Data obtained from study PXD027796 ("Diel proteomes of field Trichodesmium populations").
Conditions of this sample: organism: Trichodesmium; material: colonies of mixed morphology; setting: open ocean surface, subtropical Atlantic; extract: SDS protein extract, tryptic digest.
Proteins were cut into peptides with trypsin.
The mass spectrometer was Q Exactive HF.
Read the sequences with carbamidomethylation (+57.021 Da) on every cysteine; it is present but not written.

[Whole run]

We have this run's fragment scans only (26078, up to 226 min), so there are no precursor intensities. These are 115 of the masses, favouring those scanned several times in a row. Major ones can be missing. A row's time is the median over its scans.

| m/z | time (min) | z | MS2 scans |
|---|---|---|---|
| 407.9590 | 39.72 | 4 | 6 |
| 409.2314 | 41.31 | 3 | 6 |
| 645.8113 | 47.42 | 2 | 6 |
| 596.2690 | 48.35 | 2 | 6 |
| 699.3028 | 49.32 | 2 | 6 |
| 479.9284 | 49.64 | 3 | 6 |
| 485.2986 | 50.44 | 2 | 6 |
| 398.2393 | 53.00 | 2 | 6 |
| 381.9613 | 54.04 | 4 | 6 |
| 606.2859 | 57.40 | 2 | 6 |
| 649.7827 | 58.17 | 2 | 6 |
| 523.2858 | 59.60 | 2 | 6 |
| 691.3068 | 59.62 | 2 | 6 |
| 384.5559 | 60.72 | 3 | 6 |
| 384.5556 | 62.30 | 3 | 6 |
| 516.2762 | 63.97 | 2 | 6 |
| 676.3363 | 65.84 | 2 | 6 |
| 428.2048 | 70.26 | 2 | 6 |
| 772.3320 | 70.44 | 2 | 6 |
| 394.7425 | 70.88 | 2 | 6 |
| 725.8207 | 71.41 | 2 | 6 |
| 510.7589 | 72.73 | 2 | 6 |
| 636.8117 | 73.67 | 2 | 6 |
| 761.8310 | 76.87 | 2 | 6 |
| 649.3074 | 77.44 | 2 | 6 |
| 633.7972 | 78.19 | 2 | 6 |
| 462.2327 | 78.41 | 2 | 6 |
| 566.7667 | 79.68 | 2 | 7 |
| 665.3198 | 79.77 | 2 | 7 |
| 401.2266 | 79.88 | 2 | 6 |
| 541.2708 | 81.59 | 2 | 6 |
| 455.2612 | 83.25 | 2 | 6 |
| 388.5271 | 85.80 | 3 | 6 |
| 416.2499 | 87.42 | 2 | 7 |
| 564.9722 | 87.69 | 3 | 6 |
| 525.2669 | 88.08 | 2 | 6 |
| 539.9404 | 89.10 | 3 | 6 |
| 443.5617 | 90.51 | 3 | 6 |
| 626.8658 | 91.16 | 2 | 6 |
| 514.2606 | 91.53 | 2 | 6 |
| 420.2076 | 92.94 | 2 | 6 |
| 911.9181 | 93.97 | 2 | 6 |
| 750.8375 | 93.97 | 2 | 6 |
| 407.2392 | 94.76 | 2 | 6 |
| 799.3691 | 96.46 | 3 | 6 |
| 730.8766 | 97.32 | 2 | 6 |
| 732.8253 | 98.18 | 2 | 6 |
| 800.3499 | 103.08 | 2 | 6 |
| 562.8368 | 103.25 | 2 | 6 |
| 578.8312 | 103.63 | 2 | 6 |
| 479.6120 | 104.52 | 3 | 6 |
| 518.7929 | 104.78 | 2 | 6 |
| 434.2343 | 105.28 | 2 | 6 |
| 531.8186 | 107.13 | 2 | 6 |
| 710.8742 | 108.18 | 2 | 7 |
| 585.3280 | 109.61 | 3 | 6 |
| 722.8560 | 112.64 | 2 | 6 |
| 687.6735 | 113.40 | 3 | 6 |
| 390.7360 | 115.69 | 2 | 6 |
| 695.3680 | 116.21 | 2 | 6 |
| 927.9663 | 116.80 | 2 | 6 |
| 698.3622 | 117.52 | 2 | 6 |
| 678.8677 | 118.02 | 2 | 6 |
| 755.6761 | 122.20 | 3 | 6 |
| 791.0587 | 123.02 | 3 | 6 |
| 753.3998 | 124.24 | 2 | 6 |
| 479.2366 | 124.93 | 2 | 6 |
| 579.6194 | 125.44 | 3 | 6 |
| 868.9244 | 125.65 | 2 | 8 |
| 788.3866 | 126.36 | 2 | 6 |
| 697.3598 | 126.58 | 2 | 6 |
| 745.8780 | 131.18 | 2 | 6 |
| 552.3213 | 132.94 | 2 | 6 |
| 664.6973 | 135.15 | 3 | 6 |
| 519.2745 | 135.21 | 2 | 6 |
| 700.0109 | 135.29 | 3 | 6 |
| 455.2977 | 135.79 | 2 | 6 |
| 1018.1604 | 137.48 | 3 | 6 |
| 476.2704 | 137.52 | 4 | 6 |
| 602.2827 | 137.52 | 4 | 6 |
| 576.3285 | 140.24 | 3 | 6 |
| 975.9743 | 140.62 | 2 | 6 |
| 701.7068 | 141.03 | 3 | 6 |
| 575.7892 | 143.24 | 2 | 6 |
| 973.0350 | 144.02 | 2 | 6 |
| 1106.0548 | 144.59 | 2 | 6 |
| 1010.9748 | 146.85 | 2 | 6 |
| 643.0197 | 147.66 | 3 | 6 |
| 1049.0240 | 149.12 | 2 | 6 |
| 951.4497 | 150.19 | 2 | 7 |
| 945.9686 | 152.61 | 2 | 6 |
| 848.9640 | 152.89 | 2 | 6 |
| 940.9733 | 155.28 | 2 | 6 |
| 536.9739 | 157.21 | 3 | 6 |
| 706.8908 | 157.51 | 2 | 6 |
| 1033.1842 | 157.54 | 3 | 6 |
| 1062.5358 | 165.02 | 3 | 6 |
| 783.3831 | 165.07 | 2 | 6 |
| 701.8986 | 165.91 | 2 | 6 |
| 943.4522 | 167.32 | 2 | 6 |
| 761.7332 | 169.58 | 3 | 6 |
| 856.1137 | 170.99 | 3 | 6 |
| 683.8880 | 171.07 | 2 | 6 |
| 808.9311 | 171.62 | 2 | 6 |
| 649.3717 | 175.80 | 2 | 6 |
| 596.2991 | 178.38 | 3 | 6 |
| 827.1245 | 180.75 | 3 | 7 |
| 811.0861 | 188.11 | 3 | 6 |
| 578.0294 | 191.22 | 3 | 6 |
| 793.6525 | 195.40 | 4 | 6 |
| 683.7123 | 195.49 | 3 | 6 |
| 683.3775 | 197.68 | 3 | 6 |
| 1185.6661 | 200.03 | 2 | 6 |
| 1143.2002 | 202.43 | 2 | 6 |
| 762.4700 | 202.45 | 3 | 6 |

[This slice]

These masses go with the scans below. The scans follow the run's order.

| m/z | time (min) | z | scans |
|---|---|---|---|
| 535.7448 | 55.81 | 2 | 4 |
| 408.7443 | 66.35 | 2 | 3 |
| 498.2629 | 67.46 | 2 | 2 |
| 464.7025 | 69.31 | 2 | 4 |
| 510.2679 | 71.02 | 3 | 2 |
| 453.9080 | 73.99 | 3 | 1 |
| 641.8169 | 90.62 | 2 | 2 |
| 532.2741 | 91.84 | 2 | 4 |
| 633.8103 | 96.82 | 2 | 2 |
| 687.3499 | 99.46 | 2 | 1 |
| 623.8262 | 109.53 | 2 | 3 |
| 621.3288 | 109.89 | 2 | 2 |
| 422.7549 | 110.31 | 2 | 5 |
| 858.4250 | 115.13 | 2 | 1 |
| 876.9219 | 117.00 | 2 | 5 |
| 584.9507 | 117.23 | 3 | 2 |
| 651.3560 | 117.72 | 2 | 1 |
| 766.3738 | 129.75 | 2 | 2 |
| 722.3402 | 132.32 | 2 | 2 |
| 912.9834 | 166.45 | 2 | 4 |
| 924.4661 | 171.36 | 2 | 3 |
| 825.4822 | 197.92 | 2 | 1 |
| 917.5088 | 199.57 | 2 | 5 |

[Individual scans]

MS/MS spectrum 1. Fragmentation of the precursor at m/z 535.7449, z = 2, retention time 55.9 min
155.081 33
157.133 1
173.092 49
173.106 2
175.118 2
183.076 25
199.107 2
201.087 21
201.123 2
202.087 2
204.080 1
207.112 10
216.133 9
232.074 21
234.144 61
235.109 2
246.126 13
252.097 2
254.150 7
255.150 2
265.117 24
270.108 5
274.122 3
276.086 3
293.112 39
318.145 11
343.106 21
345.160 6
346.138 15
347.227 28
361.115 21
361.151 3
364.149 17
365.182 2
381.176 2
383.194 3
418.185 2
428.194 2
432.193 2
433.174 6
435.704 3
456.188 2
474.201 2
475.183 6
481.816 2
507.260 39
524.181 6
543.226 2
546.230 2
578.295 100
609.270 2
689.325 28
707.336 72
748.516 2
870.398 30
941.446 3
Fragment ions: 578.295 is y5 | 707.336 is y6 | 234.144 is y2 | 173.092 is a2 | 507.260 is y4 | 293.112 is int. YE | 870.398 is y7 | 347.227 is y3 | 689.325 is y6-H2O | 183.076 is b2-H2O | 265.117 is int. YE-CO | 361.115 is int. EAC | 343.106 is int. EAC-H2O | 232.074 is int. AC | 201.087 is b2 | 364.149 is b3 | 346.138 is b3-H2O | 246.126 is int. CI-CO | 207.112 is int. AY-CO | 216.133 is y2-H2O | 475.183 is b4-H2O | 524.181 is int. YEAC | 345.160 is int. ACI | 361.151 is int. CIS | 941.446 is y8 | 274.122 is int. CI | 435.704 is y7 2+ | 201.123 is int. IS | 432.193 is int. ACIS | 235.109 is int. AY | 474.201 is int. EACI | 204.080 is int. AC-CO
Match: EAYEACISK (near certain, 99%)

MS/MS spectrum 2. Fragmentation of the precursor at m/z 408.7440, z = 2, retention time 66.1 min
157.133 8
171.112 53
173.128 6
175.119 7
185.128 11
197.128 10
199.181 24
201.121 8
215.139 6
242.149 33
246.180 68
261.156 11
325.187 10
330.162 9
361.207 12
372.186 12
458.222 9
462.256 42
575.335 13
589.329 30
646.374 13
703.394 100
Fragment ions: none
Match: unidentified

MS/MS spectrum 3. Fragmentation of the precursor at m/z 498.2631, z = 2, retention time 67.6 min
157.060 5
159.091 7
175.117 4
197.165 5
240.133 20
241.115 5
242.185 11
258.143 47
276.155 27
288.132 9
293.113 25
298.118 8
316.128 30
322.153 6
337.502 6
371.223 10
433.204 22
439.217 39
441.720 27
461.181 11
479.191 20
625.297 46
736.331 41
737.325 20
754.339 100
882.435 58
Fragment ions: none
Match: no reliable match

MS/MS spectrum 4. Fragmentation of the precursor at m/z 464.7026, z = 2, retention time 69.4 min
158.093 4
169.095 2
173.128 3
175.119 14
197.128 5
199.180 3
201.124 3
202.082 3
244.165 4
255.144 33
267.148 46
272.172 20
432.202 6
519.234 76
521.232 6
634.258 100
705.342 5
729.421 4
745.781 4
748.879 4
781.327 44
Fragment ions: 634.258 is y5 | 519.234 is y4 | 267.148 is a2 | 781.327 is y6 | 255.144 is y2-NH3 | 272.172 is y2 | 175.119 is y1 | 432.202 is y3 | 158.093 is y1-NH3
Match: FFDSCPR (near certain, 99%)

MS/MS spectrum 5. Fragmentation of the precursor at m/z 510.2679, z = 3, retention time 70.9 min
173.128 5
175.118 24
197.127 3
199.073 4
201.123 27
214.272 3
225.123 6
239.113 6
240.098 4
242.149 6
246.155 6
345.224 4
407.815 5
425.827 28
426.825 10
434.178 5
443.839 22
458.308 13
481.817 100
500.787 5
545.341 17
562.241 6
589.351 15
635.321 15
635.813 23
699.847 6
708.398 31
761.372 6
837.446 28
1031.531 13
Fragment ions: none
Match: no peptide assigned

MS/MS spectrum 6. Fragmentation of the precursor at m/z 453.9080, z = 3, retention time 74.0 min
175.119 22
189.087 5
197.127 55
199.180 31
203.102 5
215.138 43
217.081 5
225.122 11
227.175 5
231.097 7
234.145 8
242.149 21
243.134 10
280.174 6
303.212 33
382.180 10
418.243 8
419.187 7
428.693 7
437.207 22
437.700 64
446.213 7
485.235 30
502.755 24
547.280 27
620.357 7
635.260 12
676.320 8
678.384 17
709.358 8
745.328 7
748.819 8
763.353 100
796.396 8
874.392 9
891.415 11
Fragment ions: 763.353 is y6 | 437.700 is y7-NH3 2+ | 215.138 is a2 | 303.212 is y2 | 199.180 is int. LL-CO | 547.280 is y4 | 502.755 is y8 2+ | 437.207 is y7-H2O 2+ | 242.149 is int. LQ | 891.415 is y7 | 225.122 is b2-H2O | 243.134 is b2 | 382.180 is y6 2+ | 874.392 is y7-NH3 | 676.320 is y5 | 418.243 is y3 | 796.396 is b7-NH3 | 446.213 is y7 2+ | 217.081 is int. SE | 227.175 is int. LL | 189.087 is int. SE-CO
Match: ELLLQSEEDRK (near certain, 99%)

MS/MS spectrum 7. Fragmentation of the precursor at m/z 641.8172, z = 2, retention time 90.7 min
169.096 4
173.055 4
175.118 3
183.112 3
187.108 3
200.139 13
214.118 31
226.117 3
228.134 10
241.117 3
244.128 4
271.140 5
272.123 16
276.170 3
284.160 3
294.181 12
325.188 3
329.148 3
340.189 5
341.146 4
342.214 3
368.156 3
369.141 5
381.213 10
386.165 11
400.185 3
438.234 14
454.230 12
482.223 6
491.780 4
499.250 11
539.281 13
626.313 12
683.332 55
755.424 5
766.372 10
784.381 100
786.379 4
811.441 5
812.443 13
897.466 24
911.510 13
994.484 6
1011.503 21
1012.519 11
Fragment ions: 784.381 is y8 | 683.332 is y7 | 214.118 is int. VN | 897.466 is y9 | 1011.503 is y10 | 272.123 is b3 | 438.234 is y4 | 200.139 is int. NL-CO | 539.281 is y5 | 294.181 is y2 | 626.313 is y6 | 386.165 is b4 | 499.250 is b5 | 381.213 is y3 | 766.372 is y8-H2O | 228.134 is int. NL | 482.223 is b5-NH3 | 994.484 is y10-NH3 | 369.141 is b4-NH3 | 244.128 is a3 | 173.055 is b2 | 329.148 is int. DVN | 368.156 is b4-H2O | 276.170 is y2-H2O
Match: GDVNLTGSTGSFK (near certain, 99%)

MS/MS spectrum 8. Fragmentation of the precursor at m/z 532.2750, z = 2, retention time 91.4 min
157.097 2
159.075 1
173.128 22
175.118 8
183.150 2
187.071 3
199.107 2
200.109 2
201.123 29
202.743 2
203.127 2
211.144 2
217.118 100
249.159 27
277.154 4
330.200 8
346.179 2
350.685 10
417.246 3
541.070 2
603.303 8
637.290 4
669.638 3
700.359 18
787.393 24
Fragment ions: none
Match: unidentified

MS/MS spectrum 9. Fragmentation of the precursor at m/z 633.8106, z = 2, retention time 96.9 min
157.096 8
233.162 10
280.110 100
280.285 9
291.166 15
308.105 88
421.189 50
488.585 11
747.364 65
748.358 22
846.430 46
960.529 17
Fragment ions: 280.110 is a2 | 308.105 is b2 | 747.364 is y8 | 421.189 is b3 | 846.430 is y9 | 291.166 is y3 | 157.096 is int. VG
Match: CFIVGADNVGSK (very likely, 90%)

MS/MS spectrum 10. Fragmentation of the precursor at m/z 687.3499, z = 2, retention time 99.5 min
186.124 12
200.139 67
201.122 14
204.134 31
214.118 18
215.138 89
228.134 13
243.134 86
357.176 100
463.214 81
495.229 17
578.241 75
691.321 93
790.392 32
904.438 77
Fragment ions: 357.176 is b3 | 691.321 is y7 | 215.138 is a2 | 243.134 is b2 | 463.214 is y5 | 904.438 is y9 | 578.241 is y6 | 200.139 is int. NI-CO | 790.392 is y8 | 204.134 is y2 | 214.118 is int. NV | 228.134 is int. NI | 186.124 is y2-H2O
Match: LENINVIDSGDGK (near certain, 99%)

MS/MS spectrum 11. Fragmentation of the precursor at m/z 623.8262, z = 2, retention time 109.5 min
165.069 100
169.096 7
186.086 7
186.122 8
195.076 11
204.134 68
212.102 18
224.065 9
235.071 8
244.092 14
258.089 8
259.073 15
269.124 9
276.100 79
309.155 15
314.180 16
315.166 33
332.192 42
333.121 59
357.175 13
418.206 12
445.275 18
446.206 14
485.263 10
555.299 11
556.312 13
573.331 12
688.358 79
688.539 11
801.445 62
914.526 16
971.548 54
Fragment ions: 688.358 is y6 | 276.100 is b2 | 204.134 is y2 | 801.445 is y7 | 333.121 is b3 | 971.548 is y9 | 332.192 is y3 | 315.166 is y3-NH3 | 445.275 is y4 | 212.102 is b2-CH4SO | 314.180 is y3-H2O | 914.526 is y8 | 259.073 is b2-NH3 | 446.206 is b4 | 244.092 is int. DQ | 556.312 is y5-NH3 | 357.175 is int. IDQ | 573.331 is y5 | 269.124 is b3-CH4SO | 186.122 is y2-H2O | 258.089 is b2-H2O | 186.086 is int. QG
Match: M(+15.99)QGLIDQLQGK (near certain, 99%)

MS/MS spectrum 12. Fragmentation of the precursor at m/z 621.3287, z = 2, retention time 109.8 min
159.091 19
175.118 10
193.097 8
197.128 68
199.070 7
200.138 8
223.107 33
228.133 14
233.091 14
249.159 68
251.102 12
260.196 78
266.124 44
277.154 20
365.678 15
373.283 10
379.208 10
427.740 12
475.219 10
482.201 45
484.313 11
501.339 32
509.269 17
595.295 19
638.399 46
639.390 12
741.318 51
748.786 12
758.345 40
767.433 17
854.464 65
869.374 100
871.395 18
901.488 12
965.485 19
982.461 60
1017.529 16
Fragment ions: 869.374 is b7 | 260.196 is y2 | 197.128 is a2 | 249.159 is int. IY-CO | 854.464 is y7 | 982.461 is b8 | 741.318 is b6 | 638.399 is y5 | 482.201 is int. SEHQ | 266.124 is int. HQ | 223.107 is int. YS-CO | 501.339 is y4 | 277.154 is int. IY | 509.269 is y8 2+ | 767.433 is y6 | 1017.529 is y8 | 233.091 is int. YS-H2O | 251.102 is int. YS | 427.740 is y7 2+ | 484.313 is y4-NH3 | 475.219 is b4 | 373.283 is y3 | 379.208 is int. HQI
Match: (-17.03)-QIYSEHQILK (near certain, 99%)

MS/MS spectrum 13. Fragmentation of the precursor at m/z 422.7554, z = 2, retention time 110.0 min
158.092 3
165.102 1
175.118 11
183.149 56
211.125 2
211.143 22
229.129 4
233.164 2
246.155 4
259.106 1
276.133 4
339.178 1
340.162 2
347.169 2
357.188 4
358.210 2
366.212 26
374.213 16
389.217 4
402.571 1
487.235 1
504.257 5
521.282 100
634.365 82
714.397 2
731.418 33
Fragment ions: 521.282 is y4 | 634.365 is y5 | 183.149 is a2 | 731.418 is y6 | 366.212 is y6 2+ | 211.143 is b2 | 374.213 is y3 | 175.118 is y1 | 504.257 is y4-NH3 | 357.188 is y3-NH3 | 389.217 is int. LFQ | 276.133 is int. FQ | 229.129 is y2-NH3 | 246.155 is y2 | 158.092 is y1-NH3 | 358.210 is int. PLF | 714.397 is y6-NH3 | 347.169 is int. FQA
Match: LPLFQAR (near certain, 99%)

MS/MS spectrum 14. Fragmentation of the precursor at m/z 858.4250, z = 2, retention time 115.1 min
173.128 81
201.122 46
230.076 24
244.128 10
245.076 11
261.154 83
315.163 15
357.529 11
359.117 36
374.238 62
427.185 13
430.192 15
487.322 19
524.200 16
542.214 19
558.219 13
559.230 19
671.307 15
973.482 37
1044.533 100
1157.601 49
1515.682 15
Fragment ions: none
Match: none found

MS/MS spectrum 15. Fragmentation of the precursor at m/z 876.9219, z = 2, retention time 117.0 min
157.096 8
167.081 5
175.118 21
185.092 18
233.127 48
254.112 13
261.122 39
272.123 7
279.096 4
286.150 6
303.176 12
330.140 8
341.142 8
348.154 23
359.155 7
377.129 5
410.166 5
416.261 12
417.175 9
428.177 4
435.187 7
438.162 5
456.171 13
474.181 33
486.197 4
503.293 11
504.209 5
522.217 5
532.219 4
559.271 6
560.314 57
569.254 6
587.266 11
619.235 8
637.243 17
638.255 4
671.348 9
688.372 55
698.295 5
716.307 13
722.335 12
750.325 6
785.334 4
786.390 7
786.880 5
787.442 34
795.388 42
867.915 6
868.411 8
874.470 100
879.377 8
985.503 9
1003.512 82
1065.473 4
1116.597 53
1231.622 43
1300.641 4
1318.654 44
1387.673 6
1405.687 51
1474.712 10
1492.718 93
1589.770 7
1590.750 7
Fragment ions: 874.470 is y8 | 1492.718 is y14 | 1003.512 is y9 | 560.314 is y5 | 688.372 is y6 | 1116.597 is y10 | 1405.687 is y13 | 233.127 is a2 | 1318.654 is y12 | 1231.622 is y11 | 795.388 is y15 2+ | 261.122 is b2 | 787.442 is y7 | 474.181 is int. PSSSD | 348.154 is b3 | 175.118 is y1 | 185.092 is int. PS | 637.243 is b6 | 254.112 is int. PSS-H2O | 303.176 is y2 | 722.335 is a7 | 416.261 is y3 | 503.293 is y4 | 587.266 is int. PSSSDL | 1474.712 is y14-H2O | 671.348 is y6-NH3 | 417.175 is b4-H2O | 985.503 is y9-H2O | 157.096 is int. PS-CO | 868.411 is parent-NH3 2+ | 330.140 is b3-H2O | 619.235 is b6-H2O | 879.377 is b8 | 1589.770 is y15 | 786.390 is y15-H2O 2+ | 272.123 is int. PSS | 435.187 is b4 | 359.155 is int. PSSS | 750.325 is b7 | 1387.673 is y13-H2O | 867.915 is parent-H2O 2+ | 286.150 is y2-NH3 | 786.880 is y15-NH3 2+ | 504.209 is b5-H2O | 377.129 is int. SSSD | 167.081 is int. PS-H2O | 522.217 is b5 | 1300.641 is y12-H2O | 1065.473 is b10
Match: YPSSSDLESVQGSLQR (near certain, 99%)

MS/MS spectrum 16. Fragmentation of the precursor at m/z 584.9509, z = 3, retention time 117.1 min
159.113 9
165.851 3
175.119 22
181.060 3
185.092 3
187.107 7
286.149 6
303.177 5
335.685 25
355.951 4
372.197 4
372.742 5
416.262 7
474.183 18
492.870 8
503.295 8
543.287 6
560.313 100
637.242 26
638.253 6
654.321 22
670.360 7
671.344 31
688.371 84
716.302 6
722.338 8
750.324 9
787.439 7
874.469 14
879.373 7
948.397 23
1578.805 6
The same neutral mass as scan 15, in a different charge state and at about the same time. The peaks in common include scan 15's y1, y2, y3, y4, y5, y6, y7 and y8.
Fragment ions: 560.313 is y5 | 688.371 is y6 | 671.344 is y6-NH3 | 637.242 is b6 | 335.685 is y6-H2O 2+ | 948.397 is b9-H2O | 175.119 is y1 | 474.183 is int. PSSSD | 874.469 is y8 | 159.113 is int. SV-CO | 750.324 is b7 | 722.338 is a7 | 503.295 is y4 | 879.373 is b8 | 787.439 is y7 | 670.360 is y6-H2O | 187.107 is int. SV | 416.262 is y3 | 543.287 is y5-NH3 | 286.149 is y2-NH3 | 303.177 is y2 | 185.092 is int. PS
Match: YPSSSDLESVQGSLQR (near certain, 99%)

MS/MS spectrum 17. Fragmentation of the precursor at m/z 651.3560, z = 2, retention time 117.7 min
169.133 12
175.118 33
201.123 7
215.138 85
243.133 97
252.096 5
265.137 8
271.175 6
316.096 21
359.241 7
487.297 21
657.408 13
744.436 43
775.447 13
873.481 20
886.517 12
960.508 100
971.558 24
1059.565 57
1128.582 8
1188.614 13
Fragment ions: 960.508 is y9 | 243.133 is b2 | 215.138 is a2 | 1059.565 is y10 | 744.436 is y7 | 175.118 is y1 | 487.297 is y4 | 873.481 is y8 | 1188.614 is y11 | 657.408 is y6 | 359.241 is y3 | 271.175 is y2-NH3
Match: IEVSESGIQALR (near certain, 99%)

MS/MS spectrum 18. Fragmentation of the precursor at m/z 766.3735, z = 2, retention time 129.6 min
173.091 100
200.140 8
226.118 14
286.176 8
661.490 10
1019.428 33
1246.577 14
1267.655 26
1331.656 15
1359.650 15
Fragment ions: 173.091 is y2 | 1019.428 is b9 | 1359.650 is b12 | 1331.656 is a12 | 1246.577 is b11 | 286.176 is y3
Match: ERM(+15.99)EELTGGLNLPG (toss-up, 60%)

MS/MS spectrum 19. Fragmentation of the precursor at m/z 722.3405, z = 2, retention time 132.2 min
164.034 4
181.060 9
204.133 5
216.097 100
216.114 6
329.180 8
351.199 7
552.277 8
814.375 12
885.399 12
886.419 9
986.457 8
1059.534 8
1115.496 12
Fragment ions: none
Match: not identified

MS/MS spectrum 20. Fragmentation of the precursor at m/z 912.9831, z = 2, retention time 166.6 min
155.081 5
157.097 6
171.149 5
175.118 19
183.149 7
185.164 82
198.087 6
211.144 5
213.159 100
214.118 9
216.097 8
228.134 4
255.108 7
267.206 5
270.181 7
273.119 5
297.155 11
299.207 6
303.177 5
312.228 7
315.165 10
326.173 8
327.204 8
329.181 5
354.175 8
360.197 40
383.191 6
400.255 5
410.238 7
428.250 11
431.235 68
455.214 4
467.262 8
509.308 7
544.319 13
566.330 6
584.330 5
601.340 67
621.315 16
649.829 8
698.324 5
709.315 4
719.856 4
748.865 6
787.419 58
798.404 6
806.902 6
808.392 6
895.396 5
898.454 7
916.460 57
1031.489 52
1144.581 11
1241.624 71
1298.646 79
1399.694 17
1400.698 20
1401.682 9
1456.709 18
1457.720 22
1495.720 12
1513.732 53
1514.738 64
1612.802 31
Fragment ions: 213.159 is b2 | 185.164 is a2 | 1298.646 is y12 | 1241.624 is y11 | 431.235 is y4 | 601.340 is y6 | 1514.738 is y15 isotope | 787.419 is y7 | 916.460 is y8 | 1513.732 is y15 | 1031.489 is y9 | 360.197 is y3 | 1612.802 is y16 | 1457.720 is y14 isotope | 1400.698 is y13 isotope | 175.118 is y1 | 1456.709 is y14 | 1399.694 is y13 | 621.315 is y11 2+ | 544.319 is y5 | 1495.720 is y15-H2O | 1144.581 is y10 | 315.165 is int. VGGT | 214.118 is int. VGG | 326.173 is int. PLD | 216.097 is int. GGT | 649.829 is y12 2+ | 312.228 is b3 | 898.454 is y8-H2O | 183.149 is int. PL-CO | 509.308 is b6-H2O | 566.330 is b7-H2O | 748.865 is y15-NH3 2+ | 198.087 is int. GGT-H2O | 383.191 is int. GPLD | 157.097 is int. VG | 806.902 is y16 2+ | 303.177 is y2 | 273.119 is int. GGTG | 155.081 is int. GP | 211.144 is int. PL | 719.856 is y14-H2O 2+ | 455.214 is int. PLDE
Match: LVVGGTGPLDEWGIAGQR (near certain, 99%)

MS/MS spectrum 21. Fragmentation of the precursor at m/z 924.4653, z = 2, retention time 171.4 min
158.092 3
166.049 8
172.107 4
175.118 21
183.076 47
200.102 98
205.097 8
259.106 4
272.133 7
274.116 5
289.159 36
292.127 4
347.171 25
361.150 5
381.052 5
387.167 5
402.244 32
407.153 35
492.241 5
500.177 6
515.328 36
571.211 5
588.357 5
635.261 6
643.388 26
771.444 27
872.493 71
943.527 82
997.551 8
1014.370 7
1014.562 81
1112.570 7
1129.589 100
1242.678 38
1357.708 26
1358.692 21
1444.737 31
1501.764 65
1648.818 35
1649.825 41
Fragment ions: 1129.589 is y10 | 200.102 is b2 | 943.527 is y8 | 1014.562 is y9 | 872.493 is y7 | 1501.764 is y14 | 183.076 is b2-NH3 | 1649.825 is y15 isotope | 1242.678 is y11 | 515.328 is y4 | 289.159 is y2 | 1648.818 is y15 | 407.153 is int. FGSD | 402.244 is y3 | 1444.737 is y13 | 771.444 is y6 | 1357.708 is y12 | 643.388 is y5 | 347.171 is b3 | 175.118 is y1 | 205.097 is int. FG | 997.551 is y9-NH3 | 272.133 is y2-NH3 | 1112.570 is y10-NH3 | 387.167 is b4-NH3 | 274.116 is int. FGS-H2O | 172.107 is a2 | 292.127 is int. FGS | 158.092 is y1-NH3
Match: AQFGSDLDAATQQLLNR (near certain, 99%)

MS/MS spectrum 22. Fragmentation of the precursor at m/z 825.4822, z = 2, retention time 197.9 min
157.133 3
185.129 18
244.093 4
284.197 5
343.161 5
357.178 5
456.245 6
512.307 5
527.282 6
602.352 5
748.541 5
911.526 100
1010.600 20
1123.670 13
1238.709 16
Fragment ions: 911.526 is y8 | 1010.600 is y9 | 185.129 is b2 | 1238.709 is y11 | 1123.670 is y10 | 456.245 is int. LVQD | 527.282 is b5 | 343.161 is int. VQD | 284.197 is b3 | 357.178 is int. QDL | 244.093 is int. QD | 157.133 is a2
Match: ALVQDLVPVLEQVAR (very likely, 90%)

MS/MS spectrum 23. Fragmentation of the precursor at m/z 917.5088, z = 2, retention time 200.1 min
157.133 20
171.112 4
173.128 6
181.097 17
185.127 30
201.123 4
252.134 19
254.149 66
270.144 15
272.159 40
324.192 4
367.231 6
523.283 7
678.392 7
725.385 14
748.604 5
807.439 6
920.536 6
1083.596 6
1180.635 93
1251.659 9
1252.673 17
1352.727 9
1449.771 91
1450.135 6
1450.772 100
Fragment ions: 1450.772 is y13 isotope | 1180.635 is y10 | 1449.771 is y13 | 254.149 is b3-H2O | 272.159 is b3 | 185.127 is b2 | 157.133 is a2 | 252.134 is int. PTA-H2O | 270.144 is int. PTA | 725.385 is y13 2+ | 1251.659 is y11 | 1352.727 is y12 | 678.392 is y6 | 173.128 is int. LS-CO | 367.231 is b4-H2O | 920.536 is y8 | 1083.596 is y9 | 201.123 is int. LS
Match: ALSLPTAPYVE(+14.02)ALSFAR(+14.02) (toss-up, 55%)

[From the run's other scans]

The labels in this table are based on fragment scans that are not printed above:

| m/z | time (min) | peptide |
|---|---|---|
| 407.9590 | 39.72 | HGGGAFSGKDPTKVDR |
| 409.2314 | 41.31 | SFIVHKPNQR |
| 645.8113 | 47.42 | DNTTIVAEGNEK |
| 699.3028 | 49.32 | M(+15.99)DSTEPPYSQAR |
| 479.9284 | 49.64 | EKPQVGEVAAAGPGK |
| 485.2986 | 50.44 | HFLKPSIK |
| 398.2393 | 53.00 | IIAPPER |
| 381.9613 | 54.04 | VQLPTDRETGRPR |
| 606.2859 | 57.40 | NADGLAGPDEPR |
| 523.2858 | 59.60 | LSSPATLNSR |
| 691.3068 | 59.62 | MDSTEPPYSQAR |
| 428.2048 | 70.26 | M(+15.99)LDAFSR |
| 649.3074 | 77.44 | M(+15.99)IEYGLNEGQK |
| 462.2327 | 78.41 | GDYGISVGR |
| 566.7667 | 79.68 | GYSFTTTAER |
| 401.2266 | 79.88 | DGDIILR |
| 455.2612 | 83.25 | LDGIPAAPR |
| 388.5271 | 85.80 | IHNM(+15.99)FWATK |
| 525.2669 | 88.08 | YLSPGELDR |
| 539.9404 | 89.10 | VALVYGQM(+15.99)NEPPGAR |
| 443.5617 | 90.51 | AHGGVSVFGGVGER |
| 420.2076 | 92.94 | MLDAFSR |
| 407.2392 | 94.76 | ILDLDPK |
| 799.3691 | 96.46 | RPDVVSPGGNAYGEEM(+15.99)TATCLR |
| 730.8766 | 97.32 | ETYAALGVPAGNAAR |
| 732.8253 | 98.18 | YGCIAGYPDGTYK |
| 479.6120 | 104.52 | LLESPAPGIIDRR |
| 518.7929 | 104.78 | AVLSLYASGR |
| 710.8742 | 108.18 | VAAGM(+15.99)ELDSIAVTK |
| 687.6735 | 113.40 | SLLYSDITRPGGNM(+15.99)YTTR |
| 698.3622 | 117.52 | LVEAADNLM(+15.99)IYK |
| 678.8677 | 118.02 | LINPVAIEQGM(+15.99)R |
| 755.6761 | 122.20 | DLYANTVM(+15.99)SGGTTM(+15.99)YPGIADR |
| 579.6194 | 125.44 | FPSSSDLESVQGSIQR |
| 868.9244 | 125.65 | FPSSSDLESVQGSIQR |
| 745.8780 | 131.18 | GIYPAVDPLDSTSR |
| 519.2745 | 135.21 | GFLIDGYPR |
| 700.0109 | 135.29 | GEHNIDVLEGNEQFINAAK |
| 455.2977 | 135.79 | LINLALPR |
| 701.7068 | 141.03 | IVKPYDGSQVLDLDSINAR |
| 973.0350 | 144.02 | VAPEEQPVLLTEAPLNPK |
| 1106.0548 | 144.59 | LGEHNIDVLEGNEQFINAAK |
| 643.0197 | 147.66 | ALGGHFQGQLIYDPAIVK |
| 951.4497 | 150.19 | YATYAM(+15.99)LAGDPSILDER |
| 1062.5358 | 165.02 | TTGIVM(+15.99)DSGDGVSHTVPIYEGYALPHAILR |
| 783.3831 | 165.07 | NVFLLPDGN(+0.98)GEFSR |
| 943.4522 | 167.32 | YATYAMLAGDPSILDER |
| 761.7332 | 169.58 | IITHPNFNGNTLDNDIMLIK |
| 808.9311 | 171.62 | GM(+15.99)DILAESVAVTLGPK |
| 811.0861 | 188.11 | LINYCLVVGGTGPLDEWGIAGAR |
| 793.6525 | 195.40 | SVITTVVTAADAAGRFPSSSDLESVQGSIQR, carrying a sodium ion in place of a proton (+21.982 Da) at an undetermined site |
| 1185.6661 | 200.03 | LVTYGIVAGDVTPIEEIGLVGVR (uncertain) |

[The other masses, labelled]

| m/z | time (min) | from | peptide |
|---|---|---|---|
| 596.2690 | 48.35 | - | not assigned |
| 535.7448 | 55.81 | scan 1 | EAYEACISK |
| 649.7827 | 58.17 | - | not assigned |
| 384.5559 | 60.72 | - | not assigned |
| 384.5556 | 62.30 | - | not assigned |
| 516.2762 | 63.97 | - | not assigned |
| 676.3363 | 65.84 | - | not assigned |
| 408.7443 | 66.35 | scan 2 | not assigned |
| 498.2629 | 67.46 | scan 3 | not assigned |
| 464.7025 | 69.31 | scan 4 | FFDSCPR |
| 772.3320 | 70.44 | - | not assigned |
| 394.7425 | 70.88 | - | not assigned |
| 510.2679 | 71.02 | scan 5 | not assigned |
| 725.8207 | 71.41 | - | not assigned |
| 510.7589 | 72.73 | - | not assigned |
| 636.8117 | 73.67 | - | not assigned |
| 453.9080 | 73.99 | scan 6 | ELLLQSEEDRK |
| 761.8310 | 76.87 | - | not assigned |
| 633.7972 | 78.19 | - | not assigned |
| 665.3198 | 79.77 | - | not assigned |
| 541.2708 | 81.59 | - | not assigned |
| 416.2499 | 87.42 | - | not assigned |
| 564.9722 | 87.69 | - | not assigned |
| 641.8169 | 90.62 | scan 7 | GDVNLTGSTGSFK |
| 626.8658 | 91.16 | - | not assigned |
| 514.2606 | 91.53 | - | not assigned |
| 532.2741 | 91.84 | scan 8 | not assigned |
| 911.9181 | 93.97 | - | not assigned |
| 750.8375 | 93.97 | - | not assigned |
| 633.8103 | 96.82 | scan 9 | CFIVGADNVGSK |
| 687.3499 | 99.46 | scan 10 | LENINVIDSGDGK |
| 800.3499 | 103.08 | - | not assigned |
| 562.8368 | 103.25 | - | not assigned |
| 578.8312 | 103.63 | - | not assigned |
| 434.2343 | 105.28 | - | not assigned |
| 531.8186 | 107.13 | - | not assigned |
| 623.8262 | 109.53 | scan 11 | M(+15.99)QGLIDQLQGK |
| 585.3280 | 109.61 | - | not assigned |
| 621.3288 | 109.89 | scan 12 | (-17.03)-QIYSEHQILK |
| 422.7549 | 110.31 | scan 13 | LPLFQAR |
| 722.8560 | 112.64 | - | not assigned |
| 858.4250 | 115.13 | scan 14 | not assigned |
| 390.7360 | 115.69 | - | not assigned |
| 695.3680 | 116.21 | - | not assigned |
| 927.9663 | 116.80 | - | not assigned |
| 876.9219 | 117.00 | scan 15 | YPSSSDLESVQGSLQR |
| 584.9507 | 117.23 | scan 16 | YPSSSDLESVQGSLQR |
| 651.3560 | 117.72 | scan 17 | IEVSESGIQALR |
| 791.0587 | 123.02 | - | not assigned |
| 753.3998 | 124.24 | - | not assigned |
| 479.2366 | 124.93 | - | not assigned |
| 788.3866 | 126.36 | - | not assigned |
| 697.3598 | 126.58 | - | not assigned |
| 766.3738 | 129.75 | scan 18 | ERM(+15.99)EELTGGLNLPG (uncertain) |
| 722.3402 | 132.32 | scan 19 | not assigned |
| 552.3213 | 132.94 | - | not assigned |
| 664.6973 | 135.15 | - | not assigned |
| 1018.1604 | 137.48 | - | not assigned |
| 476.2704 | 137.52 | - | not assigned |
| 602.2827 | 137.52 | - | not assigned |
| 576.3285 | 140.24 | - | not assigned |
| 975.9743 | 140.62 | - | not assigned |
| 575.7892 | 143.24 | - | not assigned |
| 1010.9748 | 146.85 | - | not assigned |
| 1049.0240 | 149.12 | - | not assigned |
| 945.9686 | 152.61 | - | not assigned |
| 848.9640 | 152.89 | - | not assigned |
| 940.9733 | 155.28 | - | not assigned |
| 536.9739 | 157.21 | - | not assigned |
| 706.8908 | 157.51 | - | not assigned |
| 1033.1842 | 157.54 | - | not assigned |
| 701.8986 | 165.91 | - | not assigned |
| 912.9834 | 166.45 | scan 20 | LVVGGTGPLDEWGIAGQR |
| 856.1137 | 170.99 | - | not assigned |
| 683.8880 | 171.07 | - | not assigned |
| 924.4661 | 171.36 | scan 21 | AQFGSDLDAATQQLLNR |
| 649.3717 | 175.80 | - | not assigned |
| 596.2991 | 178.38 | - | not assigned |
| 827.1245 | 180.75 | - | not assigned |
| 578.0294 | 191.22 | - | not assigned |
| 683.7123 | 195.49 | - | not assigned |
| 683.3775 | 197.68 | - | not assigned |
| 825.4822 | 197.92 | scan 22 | ALVQDLVPVLEQVAR |
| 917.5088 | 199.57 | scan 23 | ALSLPTAPYVE(+14.02)ALSFAR(+14.02) (uncertain) |
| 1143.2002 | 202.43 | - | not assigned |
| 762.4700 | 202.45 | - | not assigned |